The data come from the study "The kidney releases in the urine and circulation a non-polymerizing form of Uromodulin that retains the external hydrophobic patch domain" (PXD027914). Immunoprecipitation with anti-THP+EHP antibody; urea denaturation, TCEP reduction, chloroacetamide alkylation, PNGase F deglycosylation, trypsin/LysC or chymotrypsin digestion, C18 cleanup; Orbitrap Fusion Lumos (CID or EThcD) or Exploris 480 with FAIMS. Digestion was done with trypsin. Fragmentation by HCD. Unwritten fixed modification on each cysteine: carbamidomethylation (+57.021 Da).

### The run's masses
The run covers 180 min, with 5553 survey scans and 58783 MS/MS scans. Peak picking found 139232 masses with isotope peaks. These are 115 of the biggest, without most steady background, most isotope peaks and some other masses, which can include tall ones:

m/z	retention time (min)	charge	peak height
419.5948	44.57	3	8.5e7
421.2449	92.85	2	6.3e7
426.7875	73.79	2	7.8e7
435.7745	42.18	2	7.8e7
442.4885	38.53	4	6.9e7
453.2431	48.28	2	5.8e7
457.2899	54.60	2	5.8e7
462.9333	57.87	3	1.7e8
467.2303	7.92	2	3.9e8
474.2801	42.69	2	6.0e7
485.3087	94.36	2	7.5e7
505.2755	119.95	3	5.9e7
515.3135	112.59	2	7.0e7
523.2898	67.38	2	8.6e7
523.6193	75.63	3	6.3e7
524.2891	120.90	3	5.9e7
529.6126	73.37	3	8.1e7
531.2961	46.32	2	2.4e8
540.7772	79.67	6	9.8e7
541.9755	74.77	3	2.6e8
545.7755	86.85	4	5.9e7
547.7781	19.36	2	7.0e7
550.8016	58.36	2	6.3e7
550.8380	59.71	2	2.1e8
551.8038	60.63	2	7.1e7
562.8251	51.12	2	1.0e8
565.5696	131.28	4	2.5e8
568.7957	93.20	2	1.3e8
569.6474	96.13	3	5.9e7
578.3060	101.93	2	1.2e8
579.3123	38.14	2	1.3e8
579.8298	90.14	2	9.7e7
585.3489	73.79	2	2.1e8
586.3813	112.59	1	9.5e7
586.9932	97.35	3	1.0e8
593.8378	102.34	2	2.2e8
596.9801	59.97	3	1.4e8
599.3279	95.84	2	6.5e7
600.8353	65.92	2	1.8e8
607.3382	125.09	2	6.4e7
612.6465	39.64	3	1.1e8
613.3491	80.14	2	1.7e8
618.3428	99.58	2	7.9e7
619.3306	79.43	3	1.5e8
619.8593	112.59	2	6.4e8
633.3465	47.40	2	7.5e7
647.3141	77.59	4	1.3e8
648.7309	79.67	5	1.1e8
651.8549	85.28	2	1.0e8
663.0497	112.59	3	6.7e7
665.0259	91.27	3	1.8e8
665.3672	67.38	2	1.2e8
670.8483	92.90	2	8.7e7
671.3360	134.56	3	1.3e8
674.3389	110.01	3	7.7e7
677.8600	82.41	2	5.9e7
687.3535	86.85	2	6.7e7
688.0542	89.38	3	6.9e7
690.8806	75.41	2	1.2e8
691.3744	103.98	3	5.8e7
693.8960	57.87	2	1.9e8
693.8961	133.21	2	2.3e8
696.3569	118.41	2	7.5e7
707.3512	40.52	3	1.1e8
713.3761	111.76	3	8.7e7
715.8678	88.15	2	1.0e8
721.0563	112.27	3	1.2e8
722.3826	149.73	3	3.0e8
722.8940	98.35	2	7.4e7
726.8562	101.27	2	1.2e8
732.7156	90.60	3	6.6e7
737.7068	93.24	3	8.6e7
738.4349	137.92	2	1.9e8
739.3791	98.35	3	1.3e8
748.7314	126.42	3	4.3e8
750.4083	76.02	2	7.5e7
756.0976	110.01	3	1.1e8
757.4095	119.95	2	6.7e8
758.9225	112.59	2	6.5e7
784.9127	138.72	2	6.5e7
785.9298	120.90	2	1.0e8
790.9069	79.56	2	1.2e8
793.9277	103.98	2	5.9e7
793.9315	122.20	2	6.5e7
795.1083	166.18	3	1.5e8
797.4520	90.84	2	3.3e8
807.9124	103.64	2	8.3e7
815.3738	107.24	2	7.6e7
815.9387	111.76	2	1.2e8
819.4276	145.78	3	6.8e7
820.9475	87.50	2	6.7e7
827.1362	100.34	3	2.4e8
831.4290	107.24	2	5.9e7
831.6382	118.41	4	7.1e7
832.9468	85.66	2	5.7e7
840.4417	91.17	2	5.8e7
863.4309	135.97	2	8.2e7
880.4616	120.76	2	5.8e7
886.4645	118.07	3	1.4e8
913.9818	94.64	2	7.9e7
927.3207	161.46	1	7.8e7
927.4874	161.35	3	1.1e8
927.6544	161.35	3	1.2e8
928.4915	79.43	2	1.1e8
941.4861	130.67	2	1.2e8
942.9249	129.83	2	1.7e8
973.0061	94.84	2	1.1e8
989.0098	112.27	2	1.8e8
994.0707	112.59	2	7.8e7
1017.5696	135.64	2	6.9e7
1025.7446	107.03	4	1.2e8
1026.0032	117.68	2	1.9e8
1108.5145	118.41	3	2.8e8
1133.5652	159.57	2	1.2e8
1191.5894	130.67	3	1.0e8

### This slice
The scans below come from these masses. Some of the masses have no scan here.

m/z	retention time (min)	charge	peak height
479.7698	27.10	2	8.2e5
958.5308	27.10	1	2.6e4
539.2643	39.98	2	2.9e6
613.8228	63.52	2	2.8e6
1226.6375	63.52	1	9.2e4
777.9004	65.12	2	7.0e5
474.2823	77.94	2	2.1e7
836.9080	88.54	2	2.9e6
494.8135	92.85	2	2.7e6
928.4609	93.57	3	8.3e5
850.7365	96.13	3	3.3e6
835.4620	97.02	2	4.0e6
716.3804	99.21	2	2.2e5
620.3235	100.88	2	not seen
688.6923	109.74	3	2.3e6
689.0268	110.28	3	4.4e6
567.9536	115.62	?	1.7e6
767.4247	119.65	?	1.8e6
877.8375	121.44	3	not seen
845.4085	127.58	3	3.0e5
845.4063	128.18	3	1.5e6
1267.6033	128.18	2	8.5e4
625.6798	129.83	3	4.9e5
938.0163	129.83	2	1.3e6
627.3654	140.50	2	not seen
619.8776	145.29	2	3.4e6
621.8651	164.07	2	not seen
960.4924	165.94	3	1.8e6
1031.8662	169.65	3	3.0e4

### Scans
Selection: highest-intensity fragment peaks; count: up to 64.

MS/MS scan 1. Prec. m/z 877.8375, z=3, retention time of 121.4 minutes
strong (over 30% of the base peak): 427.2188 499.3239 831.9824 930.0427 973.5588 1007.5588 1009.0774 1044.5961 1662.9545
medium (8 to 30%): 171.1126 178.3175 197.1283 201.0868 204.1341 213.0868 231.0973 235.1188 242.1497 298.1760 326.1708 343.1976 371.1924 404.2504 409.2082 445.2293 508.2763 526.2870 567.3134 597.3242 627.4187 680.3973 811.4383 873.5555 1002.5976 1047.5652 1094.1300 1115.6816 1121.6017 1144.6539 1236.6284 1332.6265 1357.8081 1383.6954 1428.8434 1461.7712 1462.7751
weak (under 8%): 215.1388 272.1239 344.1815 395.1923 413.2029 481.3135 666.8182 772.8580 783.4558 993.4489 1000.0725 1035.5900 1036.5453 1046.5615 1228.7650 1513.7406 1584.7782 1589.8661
Annotation: {"y5": 499.3239, "y6": 627.4187, "y8": 873.5555, "y9": 1002.5976, "y10": 1115.6816, "y11": 1228.7650, "y12": 1357.8081, "y13": 1428.8434, "y14++": 783.4558, "y15": 1662.9545, "y15++": 831.9824, "y17++": 930.0427, "y18++": 973.5588, "y19++": 1009.0774, "y20++": 1044.5961, "y21++": 1094.1300, "y22++": 1144.6539, "b2": 231.0973, "b3": 344.1815, "b4": 445.2293, "y19-H2O++": 1000.0725, "y20-H2O++": 1035.5900, "b2-H2O": 213.0868, "b3-H2O": 326.1708, "b4-H2O": 427.2188, "b5-H2O": 526.2870, "b6-H2O": 597.3242, "internal VA": 171.1126, "internal PV": 197.1283, "internal AE": 201.0868, "internal TI": 215.1388, "internal PH": 235.1188, "internal VAA": 242.1497, "internal TVAA": 343.1976}
Candidate: ETITVAASPVPHAEILEFVKPALAK (65%); or ETLTVAASPVPHAEILEFVKPALAK (25%)
Mass alone cannot separate the I and L versions.

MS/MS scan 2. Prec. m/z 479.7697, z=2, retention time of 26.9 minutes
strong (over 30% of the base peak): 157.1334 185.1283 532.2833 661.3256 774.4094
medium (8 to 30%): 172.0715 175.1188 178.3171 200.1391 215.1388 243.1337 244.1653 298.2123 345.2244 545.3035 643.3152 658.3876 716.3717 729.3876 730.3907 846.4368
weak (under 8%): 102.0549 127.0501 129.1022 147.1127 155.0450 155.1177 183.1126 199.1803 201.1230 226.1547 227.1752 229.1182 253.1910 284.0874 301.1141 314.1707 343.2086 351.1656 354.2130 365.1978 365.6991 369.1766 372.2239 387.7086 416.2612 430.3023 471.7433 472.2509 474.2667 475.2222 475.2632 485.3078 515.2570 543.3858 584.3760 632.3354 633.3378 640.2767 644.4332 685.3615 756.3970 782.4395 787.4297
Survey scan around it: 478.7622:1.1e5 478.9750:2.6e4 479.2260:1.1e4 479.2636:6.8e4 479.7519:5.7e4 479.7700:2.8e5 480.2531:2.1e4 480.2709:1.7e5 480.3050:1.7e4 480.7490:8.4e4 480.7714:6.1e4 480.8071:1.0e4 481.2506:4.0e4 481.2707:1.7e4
Annotation: {"y1": 175.1188, "y4": 475.2632, "y5": 532.2833, "y6": 661.3256, "y7": 774.4094, "y7++": 387.7086, "b2": 185.1283, "b3": 298.2123, "y5-NH3": 515.2570, "y6-H2O": 643.3152, "y7-H2O": 756.3970, "a2": 157.1334, "internal LL-CO": 199.1803, "internal LE-CO": 215.1388, "internal LL": 227.1752, "internal LE": 243.1337, "imm E": 102.0549}
Candidate: ALLEGSNVR (99%)
Probable co-eluting peptide: GNELAEGIR [z=2] - b2 172.0715, b3 301.1141, y3 345.2244, y4 474.2667, y5 545.3035, y6 658.3876, y7 787.4297

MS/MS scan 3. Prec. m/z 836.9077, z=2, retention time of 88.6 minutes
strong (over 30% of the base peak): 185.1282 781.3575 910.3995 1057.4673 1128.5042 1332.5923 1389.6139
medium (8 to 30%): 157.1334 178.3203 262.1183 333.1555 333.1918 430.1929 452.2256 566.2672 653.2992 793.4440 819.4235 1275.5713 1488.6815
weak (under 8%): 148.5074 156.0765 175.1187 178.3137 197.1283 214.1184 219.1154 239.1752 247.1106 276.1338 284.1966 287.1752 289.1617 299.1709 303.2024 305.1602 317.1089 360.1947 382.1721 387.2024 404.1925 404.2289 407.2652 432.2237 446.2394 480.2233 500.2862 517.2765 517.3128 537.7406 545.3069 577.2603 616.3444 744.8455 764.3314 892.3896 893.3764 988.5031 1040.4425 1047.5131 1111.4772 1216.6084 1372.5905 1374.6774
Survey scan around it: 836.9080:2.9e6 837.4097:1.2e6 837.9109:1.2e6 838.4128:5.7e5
Annotation: {"y1": 175.1187, "y2": 289.1617, "y3": 452.2256, "y4": 566.2672, "y5": 653.2992, "y6": 781.3575, "y7": 910.3995, "y8": 1057.4673, "y9": 1128.5042, "y10": 1275.5713, "y11": 1332.5923, "y12": 1389.6139, "y13": 1488.6815, "y13++": 744.8455, "b2": 185.1282, "b3": 284.1966, "b6": 545.3069, "b7": 616.3444, "y6-NH3": 764.3314, "y7-H2O": 892.3896, "y7-NH3": 893.3764, "y8-NH3": 1040.4425, "y9-NH3": 1111.4772, "y12-NH3": 1372.5905, "a2": 157.1334, "a6": 517.3128, "internal VGG": 214.1184, "internal GGF": 262.1183, "internal GFA": 276.1338, "internal GGFA": 333.1555}
Candidate: ALVGGFAFEQSNYNR (99%)

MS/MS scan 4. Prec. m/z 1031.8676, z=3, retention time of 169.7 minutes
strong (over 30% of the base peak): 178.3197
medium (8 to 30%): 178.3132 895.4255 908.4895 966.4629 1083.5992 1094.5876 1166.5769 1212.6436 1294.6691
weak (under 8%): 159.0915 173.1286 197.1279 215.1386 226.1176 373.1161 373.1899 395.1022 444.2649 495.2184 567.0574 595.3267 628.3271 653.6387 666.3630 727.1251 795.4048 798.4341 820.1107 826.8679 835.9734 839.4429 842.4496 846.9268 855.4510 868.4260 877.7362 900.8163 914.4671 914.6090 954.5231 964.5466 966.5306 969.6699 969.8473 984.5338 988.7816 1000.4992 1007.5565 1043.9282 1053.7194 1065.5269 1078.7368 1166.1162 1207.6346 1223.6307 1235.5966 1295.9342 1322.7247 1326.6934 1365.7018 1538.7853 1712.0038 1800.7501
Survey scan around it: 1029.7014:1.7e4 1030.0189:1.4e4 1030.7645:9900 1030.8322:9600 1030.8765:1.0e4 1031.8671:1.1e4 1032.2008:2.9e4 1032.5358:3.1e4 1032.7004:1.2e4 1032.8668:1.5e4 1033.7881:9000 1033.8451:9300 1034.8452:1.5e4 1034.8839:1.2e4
Annotation: {"y5": 595.3267, "y6": 666.3630, "y7": 795.4048, "y8": 908.4895, "y9": 1007.5565, "y10": 1094.5876, "y11": 1223.6307, "y12": 1294.6691, "y13": 1365.7018, "b6": 628.3271, "b8": 798.4341, "b9": 855.4510, "b10": 954.5231, "b13": 1326.6934, "b15-H2O": 1538.7853, "internal VLC": 373.1899}
Candidate: VLEGTQGIGVVLCETATAAESVIEAFMGLK (90%)

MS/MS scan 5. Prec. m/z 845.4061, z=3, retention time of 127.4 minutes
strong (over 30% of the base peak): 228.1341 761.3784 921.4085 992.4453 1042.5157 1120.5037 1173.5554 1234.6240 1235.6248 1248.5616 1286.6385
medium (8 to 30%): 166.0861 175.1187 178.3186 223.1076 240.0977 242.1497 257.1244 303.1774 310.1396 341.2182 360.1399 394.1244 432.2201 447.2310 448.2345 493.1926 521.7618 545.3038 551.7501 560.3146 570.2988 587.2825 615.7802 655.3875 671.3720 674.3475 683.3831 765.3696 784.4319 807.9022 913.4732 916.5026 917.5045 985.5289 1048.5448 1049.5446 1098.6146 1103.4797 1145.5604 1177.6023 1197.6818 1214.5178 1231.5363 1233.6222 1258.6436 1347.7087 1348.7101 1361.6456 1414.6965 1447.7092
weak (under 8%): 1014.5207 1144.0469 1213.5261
Annotation: {"y1": 175.1187, "y2": 303.1774, "y3": 432.2201, "y4": 545.3038, "y5": 674.3475, "y6": 761.3784, "y7": 921.4085, "y8": 992.4453, "y9": 1120.5037, "y10": 1248.5616, "y11": 1361.6456, "b5": 570.2988, "b6": 683.3831, "b7": 784.4319, "b8": 913.4732, "b9": 1042.5157, "b9++": 521.7618, "b10": 1173.5554, "b10++": 587.2825, "b11": 1286.6385, "b12": 1414.6965, "y9-NH3": 1103.4797, "y9-H2O++": 551.7501, "y10-NH3": 1231.5363, "y10-H2O++": 615.7802, "b8-H2O++": 448.2345, "a6": 655.3875, "a9": 1014.5207, "a10": 1145.5604, "a11": 1258.6436, "internal VQ": 228.1341, "internal QI": 242.1497, "internal QQ": 257.1244, "internal VQI": 341.2182, "internal TEE": 360.1399}
Candidate: GREVQITEEMIQQACSELEQR (99%)

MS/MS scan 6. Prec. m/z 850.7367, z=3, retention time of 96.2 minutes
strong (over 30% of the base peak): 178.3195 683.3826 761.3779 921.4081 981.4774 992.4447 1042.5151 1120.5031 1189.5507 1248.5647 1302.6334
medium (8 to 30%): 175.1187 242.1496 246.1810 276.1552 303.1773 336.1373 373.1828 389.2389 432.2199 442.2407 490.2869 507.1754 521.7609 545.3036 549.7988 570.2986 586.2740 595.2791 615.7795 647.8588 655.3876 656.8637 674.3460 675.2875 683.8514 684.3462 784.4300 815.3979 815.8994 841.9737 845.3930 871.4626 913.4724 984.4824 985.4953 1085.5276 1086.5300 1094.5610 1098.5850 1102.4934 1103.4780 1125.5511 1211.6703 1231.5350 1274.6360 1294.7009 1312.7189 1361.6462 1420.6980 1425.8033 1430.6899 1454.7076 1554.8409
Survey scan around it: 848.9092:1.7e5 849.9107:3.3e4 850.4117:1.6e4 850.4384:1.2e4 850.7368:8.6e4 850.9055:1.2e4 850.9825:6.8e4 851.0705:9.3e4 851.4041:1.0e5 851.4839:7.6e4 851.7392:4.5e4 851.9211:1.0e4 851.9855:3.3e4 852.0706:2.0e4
Relative to scan 5, this peptide measures about 15.99 Da heavier. The peaks in common include that scan's y4, y5, y6, y7, y8, y9, y10 and y11. Moved by the same mass, divided by the ion's charge: scan 5's b10 to 1189.5507, b10++ to 595.2791, b11 to 1302.6334, b12 to 1430.6899.
Annotation: {"y1": 175.1187, "y2": 303.1773, "y3": 432.2199, "y4": 545.3036, "y5": 674.3460, "y6": 761.3779, "y7": 921.4081, "y8": 992.4447, "y9": 1120.5031, "y10": 1248.5647, "y11": 1361.6462, "b4": 442.2407, "b5": 570.2986, "b6": 683.3826, "b7": 784.4300, "b8": 913.4724, "b9": 1042.5151, "b9++": 521.7609, "b10": 1189.5507, "b10++": 595.2791, "b11": 1302.6334, "b12": 1430.6899, "b14++": 815.3979, "y9-H2O": 1102.4934, "y9-NH3": 1103.4780, "y10-NH3": 1231.5350, "y10-H2O++": 615.7795, "b10-CH4SO": 1125.5511, "b10-H2O++": 586.2740, "a6": 655.3876, "a11": 1274.6360, "internal QI": 242.1496, "internal TEEM(ox)": 507.1754, "b14++ isotope": 815.8994}
Candidate: GREVQITEEM(ox)IQQACSELEQR (99%)
Probable co-eluting peptide: RTDGNITLNLLTLEK [z=2] - y2 276.1552, b3 373.1828, y3 389.2389, y4 490.2869, b8 871.4626, b10 1098.5850, b11 1211.6703, b12 1312.7189, b13 1425.8033, b14 1554.8409

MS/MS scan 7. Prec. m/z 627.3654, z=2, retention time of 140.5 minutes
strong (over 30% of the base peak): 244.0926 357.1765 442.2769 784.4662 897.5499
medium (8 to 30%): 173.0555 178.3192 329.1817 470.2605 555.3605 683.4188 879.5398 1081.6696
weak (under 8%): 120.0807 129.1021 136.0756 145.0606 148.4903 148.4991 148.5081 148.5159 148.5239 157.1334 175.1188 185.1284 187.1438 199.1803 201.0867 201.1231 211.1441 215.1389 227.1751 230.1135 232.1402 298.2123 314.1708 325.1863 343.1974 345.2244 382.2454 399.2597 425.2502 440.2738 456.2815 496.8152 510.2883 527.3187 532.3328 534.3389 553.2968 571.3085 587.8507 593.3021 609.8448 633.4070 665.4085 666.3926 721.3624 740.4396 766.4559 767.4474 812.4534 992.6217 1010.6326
Annotation: {"y1": 175.1188, "y2": 232.1402, "y3": 345.2244, "y4": 442.2769, "y5": 555.3605, "y6": 683.4188, "y7": 784.4662, "y8": 897.5499, "y9": 1010.6326, "y10": 1081.6696, "b1": 173.0555, "b2": 244.0926, "b3": 357.1765, "b4": 470.2605, "b5": 571.3085, "b7": 812.4534, "y4-NH3": 425.2502, "y6-NH3": 666.3926, "y7-H2O": 766.4559, "y7-NH3": 767.4474, "y8-H2O": 879.5398, "y8-H2O++": 440.2738, "y9-H2O": 992.6217, "y9-H2O++": 496.8152, "y10-H2O++": 532.3328, "b5-H2O": 553.2968, "a1": 145.0606, "a3": 329.1817, "internal AL-CO": 157.1334, "internal AL": 185.1284, "internal LT-CO": 187.1438, "internal LL-CO": 199.1803, "internal IP": 211.1441, "internal LT": 215.1389, "internal LL": 227.1751, "internal TQ": 230.1135, "internal ALL": 298.2123, "internal LTQ-H2O": 325.1863, "internal LTQ": 343.1974, "internal ALLT": 399.2597, "internal LLTQ": 456.2815}
Candidate: (carb)-EALLTQIPLGR (90%)

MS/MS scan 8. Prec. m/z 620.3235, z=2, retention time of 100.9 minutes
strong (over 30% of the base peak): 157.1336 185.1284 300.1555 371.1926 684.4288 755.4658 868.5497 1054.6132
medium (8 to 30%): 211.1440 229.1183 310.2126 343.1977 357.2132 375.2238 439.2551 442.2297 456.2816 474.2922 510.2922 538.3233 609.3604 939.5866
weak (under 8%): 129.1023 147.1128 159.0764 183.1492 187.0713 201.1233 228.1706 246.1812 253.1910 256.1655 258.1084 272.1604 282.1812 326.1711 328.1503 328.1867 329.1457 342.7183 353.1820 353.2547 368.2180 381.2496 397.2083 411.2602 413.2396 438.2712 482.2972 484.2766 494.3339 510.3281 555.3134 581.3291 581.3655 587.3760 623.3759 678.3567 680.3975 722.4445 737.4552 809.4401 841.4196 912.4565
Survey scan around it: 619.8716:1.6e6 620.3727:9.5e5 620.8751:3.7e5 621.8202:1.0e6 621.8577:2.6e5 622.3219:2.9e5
Annotation: {"y5": 678.3567, "y6": 841.4196, "y7": 912.4565, "b2": 229.1183, "b3": 328.1867, "a2": 201.1233}
Candidate: IDVAYFDQLR (90%)
Probable co-eluting peptide: ALDAIAPLVEVK [z=2] - y1 147.1128, b2 185.1284, y2 246.1812, b3 300.1555, b4 371.1926, y3 375.2238, y4 474.2922, b5 484.2766, b6 555.3134, y5 587.3760, y6 684.4288, y7 755.4658, y8 868.5497, y9 939.5866, y10 1054.6132

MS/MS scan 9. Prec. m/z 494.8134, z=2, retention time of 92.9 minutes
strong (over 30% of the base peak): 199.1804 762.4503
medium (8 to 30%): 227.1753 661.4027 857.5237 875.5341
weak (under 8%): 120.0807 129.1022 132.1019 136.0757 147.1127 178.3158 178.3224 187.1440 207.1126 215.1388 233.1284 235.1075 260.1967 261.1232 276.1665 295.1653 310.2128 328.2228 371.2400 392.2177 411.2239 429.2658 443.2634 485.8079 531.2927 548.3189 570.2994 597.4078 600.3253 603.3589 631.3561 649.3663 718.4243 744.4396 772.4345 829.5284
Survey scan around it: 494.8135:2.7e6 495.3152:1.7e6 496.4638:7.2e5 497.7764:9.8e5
Annotation: {"y1": 132.1019, "y2": 295.1653, "y3": 392.2177, "y4": 548.3189, "y5": 661.4027, "y6": 762.4503, "y7": 875.5341, "b2": 227.1753, "b3": 328.2228, "b5": 597.4078, "b7": 857.5237, "b7++": 429.2658, "y4-NH3": 531.2927, "y6-H2O": 744.4396, "b3-H2O": 310.2128, "a2": 199.1804, "a7": 829.5284, "precursor-H2O++": 485.8079, "internal LT-CO": 187.1440, "internal LT": 215.1388, "internal PY-CO": 233.1284, "internal PY": 261.1232, "internal TLR": 371.2400, "imm Y": 136.0757}
Candidate: LLTLRPYI (70%); or LLTIRPYI (25%)
Mass alone cannot separate the I and L versions.

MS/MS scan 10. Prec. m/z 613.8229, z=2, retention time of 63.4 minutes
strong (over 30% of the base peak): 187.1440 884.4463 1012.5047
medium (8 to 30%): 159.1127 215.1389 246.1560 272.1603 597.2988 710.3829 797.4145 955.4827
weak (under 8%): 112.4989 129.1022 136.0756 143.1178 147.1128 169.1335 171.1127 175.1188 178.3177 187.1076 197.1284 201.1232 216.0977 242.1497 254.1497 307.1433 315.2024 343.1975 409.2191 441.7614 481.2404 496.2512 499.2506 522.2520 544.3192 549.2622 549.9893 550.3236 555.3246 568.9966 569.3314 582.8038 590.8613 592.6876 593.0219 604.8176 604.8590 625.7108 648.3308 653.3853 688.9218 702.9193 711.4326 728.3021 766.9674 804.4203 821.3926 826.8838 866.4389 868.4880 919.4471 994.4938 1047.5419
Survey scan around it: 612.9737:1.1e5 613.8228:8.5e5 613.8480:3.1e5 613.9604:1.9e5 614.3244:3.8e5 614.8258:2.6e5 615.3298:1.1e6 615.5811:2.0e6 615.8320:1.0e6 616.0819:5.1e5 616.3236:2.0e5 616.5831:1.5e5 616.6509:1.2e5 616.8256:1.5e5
Annotation: {"y1": 175.1188, "y3": 409.2191, "y4": 496.2512, "y5": 597.2988, "y6": 710.3829, "y7": 797.4145, "y8": 884.4463, "y9": 955.4827, "y10": 1012.5047, "b2": 215.1389, "b3": 272.1603, "b4": 343.1975, "y8-H2O": 866.4389, "y10-H2O": 994.4938, "b2-H2O": 197.1284, "b3-H2O": 254.1497, "b6-H2O": 499.2506, "a2": 187.1440, "a4": 315.2024, "precursor-H2O++": 604.8176, "internal LG-CO": 143.1178, "internal LG": 171.1127, "internal SI": 201.1232, "internal GAS": 216.0977, "internal LGA": 242.1497}
Candidate: TLGASSITSSFR (99%)

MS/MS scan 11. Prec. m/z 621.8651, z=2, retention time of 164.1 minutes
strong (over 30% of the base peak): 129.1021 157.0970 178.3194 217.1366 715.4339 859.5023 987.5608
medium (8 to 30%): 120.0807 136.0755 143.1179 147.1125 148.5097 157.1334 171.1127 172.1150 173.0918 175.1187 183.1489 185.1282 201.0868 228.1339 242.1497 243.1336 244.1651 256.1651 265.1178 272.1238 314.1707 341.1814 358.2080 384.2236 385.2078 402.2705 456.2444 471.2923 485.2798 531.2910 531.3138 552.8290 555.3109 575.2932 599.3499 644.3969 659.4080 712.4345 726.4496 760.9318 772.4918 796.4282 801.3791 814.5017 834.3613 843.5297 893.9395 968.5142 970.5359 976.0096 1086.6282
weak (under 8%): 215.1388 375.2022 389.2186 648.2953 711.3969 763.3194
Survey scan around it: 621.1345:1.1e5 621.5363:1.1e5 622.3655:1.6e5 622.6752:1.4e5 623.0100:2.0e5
Annotation: {"y1": 147.1125, "y2": 244.1651, "y3": 358.2080, "y4": 471.2923, "y5": 599.3499, "y6": 712.4345, "y7": 859.5023, "y8": 987.5608, "y9": 1086.6282, "b1": 157.0970, "b2": 256.1651, "b3": 384.2236, "b4": 531.2910, "y3-NH3": 341.1814, "y8-NH3": 970.5359, "a1": 129.1021, "internal VQF": 375.2022, "internal QFL": 389.2186, "imm F": 120.0807}
Candidate: (carb)-IVQFLQLNPK (45%); or (carb)-LVQFLQLNPK (45%)
Mass alone cannot separate the I and L versions.

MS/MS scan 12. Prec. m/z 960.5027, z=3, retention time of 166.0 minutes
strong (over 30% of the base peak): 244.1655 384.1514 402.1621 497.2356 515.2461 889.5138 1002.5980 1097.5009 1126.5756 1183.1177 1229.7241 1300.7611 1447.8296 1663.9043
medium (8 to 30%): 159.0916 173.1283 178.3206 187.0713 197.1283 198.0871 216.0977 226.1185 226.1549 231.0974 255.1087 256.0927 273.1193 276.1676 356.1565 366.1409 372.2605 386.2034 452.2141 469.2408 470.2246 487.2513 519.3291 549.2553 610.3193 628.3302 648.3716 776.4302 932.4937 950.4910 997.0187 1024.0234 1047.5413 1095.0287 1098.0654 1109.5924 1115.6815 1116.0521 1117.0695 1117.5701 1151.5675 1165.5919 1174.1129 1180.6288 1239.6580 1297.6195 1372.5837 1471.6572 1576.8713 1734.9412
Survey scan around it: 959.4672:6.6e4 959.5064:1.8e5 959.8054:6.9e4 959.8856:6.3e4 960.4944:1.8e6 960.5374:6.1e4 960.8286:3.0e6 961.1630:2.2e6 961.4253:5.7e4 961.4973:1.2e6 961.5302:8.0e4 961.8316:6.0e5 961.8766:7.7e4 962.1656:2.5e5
Annotation: {"y2": 244.1655, "y3": 372.2605, "y4": 519.3291, "y5": 648.3716, "y6": 776.4302, "y7": 889.5138, "y8": 1002.5980, "y9": 1115.6815, "y10": 1229.7241, "y11": 1300.7611, "y12": 1447.8296, "y13": 1576.8713, "y14": 1663.9043, "y15": 1734.9412, "y16++": 932.4937, "y17++": 997.0187, "y18++": 1047.5413, "y19++": 1098.0654, "y20++": 1126.5756, "y21++": 1183.1177, "y22++": 1239.6580, "b2": 187.0713, "b4": 402.1621, "b5": 515.2461, "b6": 628.3302, "y2-H2O": 226.1549, "y20-H2O++": 1117.5701, "y21-H2O++": 1174.1129, "b3-H2O": 256.0927, "b4-H2O": 384.1514, "b5-H2O": 497.2356, "b6-H2O": 610.3193, "a5": 487.2513, "internal SQ-H2O": 198.0871, "internal SQ": 216.0977, "internal TE": 231.0974, "internal GSQ-H2O": 255.1087, "internal GSQ": 273.1193, "internal GSQI": 386.2034}
Candidate: EGSQILGTTEEASEFANLLLQEFKPK (90%)

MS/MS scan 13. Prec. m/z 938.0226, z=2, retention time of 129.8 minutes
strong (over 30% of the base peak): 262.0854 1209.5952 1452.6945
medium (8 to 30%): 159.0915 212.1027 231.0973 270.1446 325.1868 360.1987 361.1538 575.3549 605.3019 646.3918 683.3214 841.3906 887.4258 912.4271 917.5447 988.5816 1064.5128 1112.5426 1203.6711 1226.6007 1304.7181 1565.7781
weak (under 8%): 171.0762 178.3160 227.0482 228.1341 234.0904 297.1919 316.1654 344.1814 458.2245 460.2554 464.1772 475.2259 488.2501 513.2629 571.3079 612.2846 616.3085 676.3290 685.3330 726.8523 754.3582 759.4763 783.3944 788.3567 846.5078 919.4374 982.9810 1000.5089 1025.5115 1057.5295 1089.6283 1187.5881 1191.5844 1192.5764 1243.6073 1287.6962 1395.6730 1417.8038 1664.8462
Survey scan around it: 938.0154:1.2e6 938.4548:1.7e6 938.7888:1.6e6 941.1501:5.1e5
Annotation: {"y5": 575.3549, "y6": 646.3918, "y7": 759.4763, "y8": 846.5078, "y9": 917.5447, "y10": 988.5816, "y11": 1089.6283, "y12": 1203.6711, "y13": 1304.7181, "y14": 1417.8038, "b2": 231.0973, "b3": 344.1814, "b4": 458.2245, "b5": 571.3079, "y13-NH3": 1287.6962}
Candidate: TELNLTNTAASIAPFAIK (90%)

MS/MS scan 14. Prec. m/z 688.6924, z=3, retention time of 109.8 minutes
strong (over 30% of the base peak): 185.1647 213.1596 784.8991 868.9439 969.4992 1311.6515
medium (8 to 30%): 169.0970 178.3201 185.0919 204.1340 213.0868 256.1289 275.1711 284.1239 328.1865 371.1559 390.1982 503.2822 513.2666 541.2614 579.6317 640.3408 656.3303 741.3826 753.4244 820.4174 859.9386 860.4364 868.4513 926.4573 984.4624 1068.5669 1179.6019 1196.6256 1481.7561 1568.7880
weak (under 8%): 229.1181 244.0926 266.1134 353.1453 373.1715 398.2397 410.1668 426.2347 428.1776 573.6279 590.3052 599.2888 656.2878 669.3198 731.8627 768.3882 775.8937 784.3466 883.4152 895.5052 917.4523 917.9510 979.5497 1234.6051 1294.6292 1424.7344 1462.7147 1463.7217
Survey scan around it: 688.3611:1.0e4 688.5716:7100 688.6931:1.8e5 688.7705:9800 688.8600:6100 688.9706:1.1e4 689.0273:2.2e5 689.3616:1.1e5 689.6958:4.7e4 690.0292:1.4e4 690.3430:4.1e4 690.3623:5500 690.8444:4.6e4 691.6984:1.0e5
Annotation: {"y2": 204.1340, "y3": 275.1711, "y4": 390.1982, "y5": 503.2822, "y9": 969.4992, "y10": 1068.5669, "y12++": 656.3303, "y14": 1481.7561, "y14++": 741.3826, "y15": 1568.7880, "y15++": 784.8991, "y16++": 820.4174, "y17++": 868.9439, "y17+++": 579.6317, "y18++": 926.4573, "b2": 213.1596, "b3": 328.1865, "b12": 1196.6256, "b13": 1311.6515, "b14": 1424.7344, "y4-NH3": 373.1715, "y11-NH3++": 590.3052, "y15-H2O++": 775.8937, "y17-H2O++": 859.9386, "y17-NH3++": 860.4364, "y18-H2O++": 917.4523, "y18-NH3++": 917.9510, "a2": 185.1647, "internal PA": 169.0970, "internal DP-CO": 185.0919, "internal DP": 213.0868, "internal ID": 229.1181, "internal DQ": 244.0926, "internal PAS": 256.1289, "internal DPA": 284.1239, "internal DPAS": 371.1559, "internal PASGL": 426.2347, "internal PASGLD": 541.2614}
Candidate: VIDPASGLDQVTDLHLDAGK (99%)

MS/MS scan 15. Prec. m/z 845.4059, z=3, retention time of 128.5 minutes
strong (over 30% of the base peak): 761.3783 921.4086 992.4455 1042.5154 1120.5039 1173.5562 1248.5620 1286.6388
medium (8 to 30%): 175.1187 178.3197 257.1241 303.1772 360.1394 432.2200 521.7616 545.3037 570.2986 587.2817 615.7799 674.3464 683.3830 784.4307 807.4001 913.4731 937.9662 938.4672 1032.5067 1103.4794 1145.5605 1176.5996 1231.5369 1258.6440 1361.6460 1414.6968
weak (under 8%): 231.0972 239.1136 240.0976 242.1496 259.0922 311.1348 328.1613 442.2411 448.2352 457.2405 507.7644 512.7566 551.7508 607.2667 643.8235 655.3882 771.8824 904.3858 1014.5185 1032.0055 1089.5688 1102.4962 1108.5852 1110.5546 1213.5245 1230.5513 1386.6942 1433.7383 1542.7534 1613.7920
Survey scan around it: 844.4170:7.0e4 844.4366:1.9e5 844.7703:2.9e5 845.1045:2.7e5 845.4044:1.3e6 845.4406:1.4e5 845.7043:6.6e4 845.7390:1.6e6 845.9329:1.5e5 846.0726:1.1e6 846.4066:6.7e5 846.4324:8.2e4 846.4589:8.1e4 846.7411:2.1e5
The same precursor as scan 5. Shared peaks include scan 5's y4, y5, y6, y7, y8, y9, y10 and y11.
Annotation: {"y1": 175.1187, "y2": 303.1772, "y3": 432.2200, "y4": 545.3037, "y5": 674.3464, "y6": 761.3783, "y7": 921.4086, "y8": 992.4455, "y9": 1120.5039, "y10": 1248.5620, "y11": 1361.6460, "b4": 442.2411, "b5": 570.2986, "b6": 683.3830, "b7": 784.4307, "b8": 913.4731, "b8++": 457.2405, "b9": 1042.5154, "b9++": 521.7616, "b10": 1173.5562, "b10++": 587.2817, "b11": 1286.6388, "b11++": 643.8235, "b12": 1414.6968, "b13": 1542.7534, "b13++": 771.8824, "b14": 1613.7920, "b14++": 807.4001, "y7-NH3": 904.3858, "y9-H2O": 1102.4962, "y9-NH3": 1103.4794, "y9-H2O++": 551.7508, "y10-H2O": 1230.5513, "y10-NH3": 1231.5369, "y10-H2O++": 615.7799, "b8-H2O++": 448.2352, "b9-H2O++": 512.7566, "a6": 655.3882, "a9": 1014.5185, "a10": 1145.5605, "a11": 1258.6440, "a12": 1386.6942, "internal TE": 231.0972, "internal QI": 242.1496, "internal QQ": 257.1241, "internal EE": 259.0922, "internal QQA": 328.1613, "internal TEE": 360.1394}
Candidate: GREVQITEEMIQQACSELEQR (99%)

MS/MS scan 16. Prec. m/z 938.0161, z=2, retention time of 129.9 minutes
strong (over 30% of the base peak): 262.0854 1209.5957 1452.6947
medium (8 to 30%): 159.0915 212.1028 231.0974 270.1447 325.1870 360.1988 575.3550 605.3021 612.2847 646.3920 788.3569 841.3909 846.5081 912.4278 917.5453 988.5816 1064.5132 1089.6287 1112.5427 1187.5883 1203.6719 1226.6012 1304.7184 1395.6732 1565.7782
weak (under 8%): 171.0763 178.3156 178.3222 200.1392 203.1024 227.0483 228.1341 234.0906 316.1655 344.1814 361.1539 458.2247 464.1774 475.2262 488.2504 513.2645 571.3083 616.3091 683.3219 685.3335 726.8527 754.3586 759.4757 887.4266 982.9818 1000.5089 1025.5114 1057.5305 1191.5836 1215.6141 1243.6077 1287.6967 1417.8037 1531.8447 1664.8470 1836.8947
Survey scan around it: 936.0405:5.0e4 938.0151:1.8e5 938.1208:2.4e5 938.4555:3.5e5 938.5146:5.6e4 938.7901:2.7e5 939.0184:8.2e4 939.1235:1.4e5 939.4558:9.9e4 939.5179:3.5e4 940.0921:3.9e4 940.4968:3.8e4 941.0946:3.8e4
Same precursor as scan 13 and at about the same time. Shared peaks include scan 13's y7, y8, y9, y10, y11, y12, y13 and y14.
Annotation: {"y5": 575.3550, "y6": 646.3920, "y7": 759.4757, "y8": 846.5081, "y9": 917.5453, "y10": 988.5816, "y11": 1089.6287, "y12": 1203.6719, "y13": 1304.7184, "y14": 1417.8037, "y15": 1531.8447, "b2": 231.0974, "b3": 344.1814, "b4": 458.2247, "b5": 571.3083, "y13-NH3": 1287.6967, "a2": 203.1024, "internal APF": 316.1655}
Candidate: TELNLTNTAASIAPFAIK (99%)

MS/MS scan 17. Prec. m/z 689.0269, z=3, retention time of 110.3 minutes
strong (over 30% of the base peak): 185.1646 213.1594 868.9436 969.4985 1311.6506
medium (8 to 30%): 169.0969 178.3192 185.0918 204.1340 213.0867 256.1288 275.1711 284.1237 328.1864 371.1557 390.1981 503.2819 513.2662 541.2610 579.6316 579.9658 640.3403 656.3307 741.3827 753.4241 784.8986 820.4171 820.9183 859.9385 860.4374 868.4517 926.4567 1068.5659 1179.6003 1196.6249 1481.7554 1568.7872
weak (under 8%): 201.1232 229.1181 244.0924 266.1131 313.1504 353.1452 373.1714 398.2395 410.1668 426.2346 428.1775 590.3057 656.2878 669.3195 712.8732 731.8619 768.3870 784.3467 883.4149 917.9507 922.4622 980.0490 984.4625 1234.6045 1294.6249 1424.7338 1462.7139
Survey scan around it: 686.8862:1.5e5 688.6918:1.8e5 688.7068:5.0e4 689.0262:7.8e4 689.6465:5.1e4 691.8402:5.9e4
Annotation: {"y2": 204.1340, "y3": 275.1711, "y4": 390.1981, "y5": 503.2819, "y9": 969.4985, "y10": 1068.5659, "y12++": 656.3307, "y13++": 712.8732, "y14": 1481.7554, "y14++": 741.3827, "y15": 1568.7872, "y15++": 784.8986, "y16++": 820.4171, "y17++": 868.9436, "y17+++": 579.6316, "y18++": 926.4567, "b2": 213.1594, "b3": 328.1864, "b12": 1196.6249, "b13": 1311.6506, "b14": 1424.7338, "y4-NH3": 373.1714, "y11-NH3++": 590.3057, "y17-H2O++": 859.9385, "y17-NH3++": 860.4374, "y18-NH3++": 917.9507, "b13-NH3": 1294.6249, "b18-NH3++": 922.4622, "a2": 185.1646, "internal PA": 169.0969, "internal DP-CO": 185.0918, "internal VT": 201.1232, "internal DP": 213.0867, "internal ID": 229.1181, "internal DQ": 244.0924, "internal PAS": 256.1288, "internal DPA": 284.1237, "internal PASG": 313.1504, "internal DPAS": 371.1557, "internal PASGL": 426.2346, "internal PASGLD": 541.2610, "y17+++ isotope": 579.9658, "y16++ isotope": 820.9183}
Candidate: VIDPASGLDQVTDLHLDAGK isolated at M+1 (99%)

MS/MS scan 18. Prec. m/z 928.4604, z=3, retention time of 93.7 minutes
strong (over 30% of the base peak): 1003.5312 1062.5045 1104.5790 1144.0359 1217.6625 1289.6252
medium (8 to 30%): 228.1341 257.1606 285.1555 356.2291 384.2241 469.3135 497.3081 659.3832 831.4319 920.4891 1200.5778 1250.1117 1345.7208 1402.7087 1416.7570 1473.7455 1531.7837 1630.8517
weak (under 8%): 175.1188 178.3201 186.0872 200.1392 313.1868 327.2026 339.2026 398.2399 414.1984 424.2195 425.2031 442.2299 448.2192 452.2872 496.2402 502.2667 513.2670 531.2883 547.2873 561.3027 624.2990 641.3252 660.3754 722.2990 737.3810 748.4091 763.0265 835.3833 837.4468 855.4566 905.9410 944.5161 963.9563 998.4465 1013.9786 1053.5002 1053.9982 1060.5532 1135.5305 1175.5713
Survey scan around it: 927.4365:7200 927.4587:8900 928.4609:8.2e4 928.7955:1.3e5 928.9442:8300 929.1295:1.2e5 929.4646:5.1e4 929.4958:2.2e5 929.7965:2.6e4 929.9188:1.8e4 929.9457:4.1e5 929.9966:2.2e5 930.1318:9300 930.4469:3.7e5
Annotation: {"y1": 175.1188, "y5": 531.2883, "y6": 659.3832, "y8": 831.4319, "y9": 944.5161, "y12": 1289.6252, "y13": 1402.7087, "y14": 1473.7455, "y14++": 737.3810, "y17++": 905.9410, "y19++": 1013.9786, "y20++": 1062.5045, "y21++": 1144.0359, "y22++": 1200.5778, "y23++": 1250.1117, "b3": 186.0872, "b4": 285.1555, "b5": 384.2241, "b6": 497.3081, "b7": 660.3754, "y20-H2O++": 1053.5002, "y20-NH3++": 1053.9982, "y21-NH3++": 1135.5305, "a4": 257.1606, "a5": 356.2291, "a6": 469.3135, "internal GAV": 228.1341, "internal GGVV": 313.1868, "internal QIGD": 414.1984}
Candidate: AGGVVIYPTDSSYAIGCQIGDKGAVER (99%)

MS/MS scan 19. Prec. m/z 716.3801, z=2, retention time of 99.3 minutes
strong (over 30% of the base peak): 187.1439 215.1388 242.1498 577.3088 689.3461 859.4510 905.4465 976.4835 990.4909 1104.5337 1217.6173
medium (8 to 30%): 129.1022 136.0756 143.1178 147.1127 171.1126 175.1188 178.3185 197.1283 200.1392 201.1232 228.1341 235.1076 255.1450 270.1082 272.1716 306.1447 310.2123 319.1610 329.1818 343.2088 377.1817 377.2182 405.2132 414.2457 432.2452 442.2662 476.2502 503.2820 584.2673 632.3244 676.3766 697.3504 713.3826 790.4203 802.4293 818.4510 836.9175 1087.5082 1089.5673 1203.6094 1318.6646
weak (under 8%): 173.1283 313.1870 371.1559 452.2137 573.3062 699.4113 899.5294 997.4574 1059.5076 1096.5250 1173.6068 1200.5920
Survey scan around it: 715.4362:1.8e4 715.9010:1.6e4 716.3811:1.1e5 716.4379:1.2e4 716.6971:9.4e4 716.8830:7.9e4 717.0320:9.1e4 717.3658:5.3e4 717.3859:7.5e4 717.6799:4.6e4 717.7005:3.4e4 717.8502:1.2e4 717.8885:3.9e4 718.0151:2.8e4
Annotation: {"y1": 147.1127, "y3": 319.1610, "y4": 432.2452, "y5": 503.2820, "y6": 632.3244, "y7": 689.3461, "y8": 802.4293, "y9": 859.4510, "y10": 990.4909, "y11": 1104.5337, "y12": 1217.6173, "y13": 1318.6646, "b2": 215.1388, "b4": 442.2662, "b5": 573.3062, "y1-H2O": 129.1022, "y11-NH3": 1087.5082, "y12-NH3": 1200.5920, "b2-H2O": 197.1283, "b3-H2O": 310.2123, "a2": 187.1439, "internal LN-CO": 200.1392, "internal LN": 228.1341, "internal TLN": 329.1818}
Candidate: ITLNMGLGEAIGDK (99%)
Probable co-eluting peptide: VAAYAPGDTVNLADNVYAAPR [z=3] - b2 171.1126, y1 175.1188, b3 242.1498, y2 272.1716, y3 343.2088, b4 405.2132, y4 414.2457, b5 476.2502, y5 577.3088, y6 676.3766, y7 790.4203, y8 905.4465, y9 976.4835, b11 1059.5076, y10 1089.5673, y11 1203.6094

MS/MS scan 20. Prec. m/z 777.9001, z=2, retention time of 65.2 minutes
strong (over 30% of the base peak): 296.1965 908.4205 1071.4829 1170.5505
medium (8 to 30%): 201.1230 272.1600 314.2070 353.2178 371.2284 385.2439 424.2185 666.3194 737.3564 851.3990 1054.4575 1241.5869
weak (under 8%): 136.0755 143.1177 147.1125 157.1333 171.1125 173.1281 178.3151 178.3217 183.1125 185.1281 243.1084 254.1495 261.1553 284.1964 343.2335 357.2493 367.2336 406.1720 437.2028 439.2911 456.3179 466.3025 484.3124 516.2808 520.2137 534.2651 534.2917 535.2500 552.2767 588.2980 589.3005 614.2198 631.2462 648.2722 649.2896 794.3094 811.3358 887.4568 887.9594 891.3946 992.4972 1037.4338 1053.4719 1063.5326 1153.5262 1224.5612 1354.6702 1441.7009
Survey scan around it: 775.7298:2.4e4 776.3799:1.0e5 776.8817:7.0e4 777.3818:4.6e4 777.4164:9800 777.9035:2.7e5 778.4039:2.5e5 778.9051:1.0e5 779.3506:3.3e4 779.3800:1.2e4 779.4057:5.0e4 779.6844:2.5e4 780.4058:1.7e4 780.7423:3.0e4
Annotation: {"y1": 147.1125, "y2": 261.1553, "y3": 424.2185, "y4": 552.2767, "y5": 666.3194, "y6": 737.3564, "y7": 851.3990, "y8": 908.4205, "y9": 1071.4829, "y10": 1170.5505, "y11": 1241.5869, "y12": 1354.6702, "y13": 1441.7009, "b2": 201.1230, "b3": 314.2070, "b4": 385.2439, "b5": 484.3124, "y4-H2O": 534.2651, "y4-NH3": 535.2500, "y5-NH3": 649.2896, "y8-NH3": 891.3946, "y9-NH3": 1054.4575, "y10-NH3": 1153.5262, "y11-NH3": 1224.5612, "b2-H2O": 183.1125, "b3-H2O": 296.1965, "b4-H2O": 367.2336, "b5-H2O": 466.3025, "a2": 173.1281, "a4": 357.2493, "a5": 456.3179, "internal AV-CO": 143.1177, "internal LA-CO": 157.1333, "internal AV": 171.1125, "internal LA": 185.1281, "internal NQ": 243.1084, "internal SLA-H2O": 254.1495, "internal SLA": 272.1600, "internal LAV": 284.1964, "internal SLAV": 371.2284, "internal NQY": 406.1720, "internal NQYN": 520.2137, "imm Y": 136.0755}
Candidate: ISLAVYGNANQYNK (99%)

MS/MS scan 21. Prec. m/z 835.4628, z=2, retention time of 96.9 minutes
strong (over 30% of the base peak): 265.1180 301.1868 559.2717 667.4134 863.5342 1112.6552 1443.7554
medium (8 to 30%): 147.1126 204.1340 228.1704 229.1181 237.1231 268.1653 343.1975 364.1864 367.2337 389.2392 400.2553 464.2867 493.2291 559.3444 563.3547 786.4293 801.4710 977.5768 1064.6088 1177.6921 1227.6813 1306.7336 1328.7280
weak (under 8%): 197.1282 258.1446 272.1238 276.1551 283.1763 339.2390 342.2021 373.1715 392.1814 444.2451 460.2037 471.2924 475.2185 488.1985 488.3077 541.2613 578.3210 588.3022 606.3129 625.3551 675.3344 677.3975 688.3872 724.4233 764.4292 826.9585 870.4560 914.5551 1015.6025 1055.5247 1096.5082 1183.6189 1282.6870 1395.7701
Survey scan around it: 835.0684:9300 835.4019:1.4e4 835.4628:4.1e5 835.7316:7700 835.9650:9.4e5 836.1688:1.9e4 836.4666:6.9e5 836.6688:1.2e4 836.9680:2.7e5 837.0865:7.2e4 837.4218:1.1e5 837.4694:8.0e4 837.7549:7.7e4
Annotation: {"y1": 147.1126, "y2": 204.1340, "y3": 301.1868, "y4": 400.2553, "y5": 471.2924, "y7": 667.4134, "y9": 863.5342, "y10": 977.5768, "y11": 1064.6088, "y12": 1177.6921, "y13": 1306.7336, "b2": 265.1180, "b3": 364.1864, "b4": 493.2291, "b5": 606.3129, "y3-H2O": 283.1763, "b4-H2O": 475.2185, "b5-H2O": 588.3022, "b6-H2O": 675.3344, "a2": 237.1231, "a5": 578.3210, "internal PV": 197.1282, "internal VE": 229.1181, "internal PVA": 268.1653, "internal VEL": 342.2021, "internal VPVA": 367.2337, "internal YVE": 392.1814, "internal PVPVA": 464.2867, "internal PVPVAV": 563.3547}
Candidate: TYVELSNPVPVAVPGK (99%)
Probable co-eluting peptide: VKDTDPTILEAVLEK [z=2] - b2 228.1704, y2 276.1551, b3 343.1975, y3 389.2392, b4 444.2451, y4 488.3077, b5 559.2717, y5 559.3444, y6 688.3872, y7 801.4710, b8 870.4560, y8 914.5551, y9 1015.6025, y10 1112.6552, b11 1183.6189, y11 1227.6813, b12 1282.6870, y12 1328.7280, b13 1395.7701, y13 1443.7554

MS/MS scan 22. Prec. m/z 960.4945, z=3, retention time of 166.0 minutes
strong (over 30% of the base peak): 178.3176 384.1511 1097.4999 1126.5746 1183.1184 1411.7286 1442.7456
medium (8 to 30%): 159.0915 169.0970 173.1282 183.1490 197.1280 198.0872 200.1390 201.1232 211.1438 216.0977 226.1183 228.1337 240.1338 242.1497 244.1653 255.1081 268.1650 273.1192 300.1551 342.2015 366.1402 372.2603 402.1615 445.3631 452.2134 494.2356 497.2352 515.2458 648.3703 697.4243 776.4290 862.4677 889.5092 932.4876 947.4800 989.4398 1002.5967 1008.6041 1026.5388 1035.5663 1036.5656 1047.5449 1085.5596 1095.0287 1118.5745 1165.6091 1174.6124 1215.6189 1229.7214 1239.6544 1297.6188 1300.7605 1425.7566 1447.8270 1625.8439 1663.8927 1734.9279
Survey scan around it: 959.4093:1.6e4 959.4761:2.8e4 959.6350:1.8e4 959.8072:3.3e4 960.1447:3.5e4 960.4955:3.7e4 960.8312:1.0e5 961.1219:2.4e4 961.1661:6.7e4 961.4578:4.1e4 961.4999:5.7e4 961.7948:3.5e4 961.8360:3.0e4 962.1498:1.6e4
The same precursor as scan 12 and at about the same time. Recurring here: scan 12's y12, y14, y15, y16++, y18++, y20++, y21++ and y22++.
Annotation: {"y2": 244.1653, "y3": 372.2603, "y5": 648.3703, "y6": 776.4290, "y7": 889.5092, "y8": 1002.5967, "y10": 1229.7214, "y11": 1300.7605, "y12": 1447.8270, "y14": 1663.8927, "y15": 1734.9279, "y16++": 932.4876, "y18++": 1047.5449, "y20++": 1126.5746, "y21++": 1183.1184, "y22++": 1239.6544, "b4": 402.1615, "b5": 515.2458, "y21-NH3++": 1174.6124, "b4-H2O": 384.1511, "b5-H2O": 497.2352, "internal GSQ-H2O": 255.1081, "internal GSQ": 273.1192}
Candidate: EGSQILGTTEEASEFANLLLQEFKPK (99%)

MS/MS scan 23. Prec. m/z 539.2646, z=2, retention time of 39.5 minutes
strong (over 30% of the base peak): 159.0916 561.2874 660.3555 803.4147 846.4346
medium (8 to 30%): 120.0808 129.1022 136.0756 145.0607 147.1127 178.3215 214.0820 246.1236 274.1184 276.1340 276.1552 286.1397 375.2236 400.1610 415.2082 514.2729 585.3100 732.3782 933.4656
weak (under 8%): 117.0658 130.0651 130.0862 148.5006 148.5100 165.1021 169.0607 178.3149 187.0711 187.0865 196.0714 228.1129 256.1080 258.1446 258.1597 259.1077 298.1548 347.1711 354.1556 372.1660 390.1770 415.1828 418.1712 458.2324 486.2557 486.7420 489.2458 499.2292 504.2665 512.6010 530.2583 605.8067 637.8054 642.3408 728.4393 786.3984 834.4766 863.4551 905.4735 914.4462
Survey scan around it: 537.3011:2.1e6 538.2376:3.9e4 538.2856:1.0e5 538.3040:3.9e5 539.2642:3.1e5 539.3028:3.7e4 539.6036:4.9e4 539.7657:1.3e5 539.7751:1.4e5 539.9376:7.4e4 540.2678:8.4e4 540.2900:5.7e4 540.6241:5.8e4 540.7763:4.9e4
Annotation: {"y1": 147.1127, "y2": 276.1552, "y3": 375.2236, "y4": 504.2665, "y5": 561.2874, "y6": 660.3555, "y7": 846.4346, "y8": 933.4656, "b2": 145.0607, "b4": 418.1712, "y1-H2O": 129.1022, "y1-NH3": 130.0862, "y2-H2O": 258.1446, "y4-H2O": 486.2557, "y6-H2O": 642.3408, "y7-NH3++": 415.2082, "y8-H2O++": 458.2324, "b3-H2O": 214.0820, "b4-H2O": 400.1610, "b5-H2O": 499.2292, "a2": 117.0658, "a4": 390.1770, "precursor-H2O++": 530.2583, "internal GE-H2O": 169.0607, "internal GE": 187.0711, "internal SW-CO": 246.1236, "internal SW-H2O": 256.1080, "internal SW": 274.1184, "internal VGE": 286.1397, "internal GEVE": 415.1828, "imm W": 159.0916}
Candidate: GSSWVGEVEK (99%)

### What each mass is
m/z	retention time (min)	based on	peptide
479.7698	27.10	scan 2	ALLEGSNVR
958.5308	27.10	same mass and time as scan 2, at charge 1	ALLEGSNVR
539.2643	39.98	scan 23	GSSWVGEVEK
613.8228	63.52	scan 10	TLGASSITSSFR
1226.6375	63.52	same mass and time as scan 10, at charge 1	TLGASSITSSFR
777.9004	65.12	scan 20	ISLAVYGNANQYNK
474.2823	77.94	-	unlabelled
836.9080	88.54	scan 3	ALVGGFAFEQSNYNR
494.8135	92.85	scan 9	LLTLRPYI (I or L uncertain)
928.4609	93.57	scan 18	AGGVVIYPTDSSYAIGCQIGDKGAVER
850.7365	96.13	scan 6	GREVQITEEM(ox)IQQACSELEQR
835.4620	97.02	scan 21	TYVELSNPVPVAVPGK
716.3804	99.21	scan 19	ITLNMGLGEAIGDK
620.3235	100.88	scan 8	IDVAYFDQLR
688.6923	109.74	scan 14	VIDPASGLDQVTDLHLDAGK
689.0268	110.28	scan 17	VIDPASGLDQVTDLHLDAGK isolated at M+1
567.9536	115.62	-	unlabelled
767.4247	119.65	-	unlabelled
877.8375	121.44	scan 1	ETITVAASPVPHAEILEFVKPALAK (I or L uncertain)
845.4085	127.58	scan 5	GREVQITEEMIQQACSELEQR
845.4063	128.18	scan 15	GREVQITEEMIQQACSELEQR
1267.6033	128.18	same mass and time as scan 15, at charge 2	GREVQITEEMIQQACSELEQR
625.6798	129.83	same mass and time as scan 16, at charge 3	TELNLTNTAASIAPFAIK
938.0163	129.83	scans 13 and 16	TELNLTNTAASIAPFAIK
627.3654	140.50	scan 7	(carb)-EALLTQIPLGR
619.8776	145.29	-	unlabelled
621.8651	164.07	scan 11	(carb)-IVQFLQLNPK (I or L uncertain)
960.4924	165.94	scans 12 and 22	EGSQILGTTEEASEFANLLLQEFKPK
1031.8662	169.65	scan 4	VLEGTQGIGVVLCETATAAESVIEAFMGLK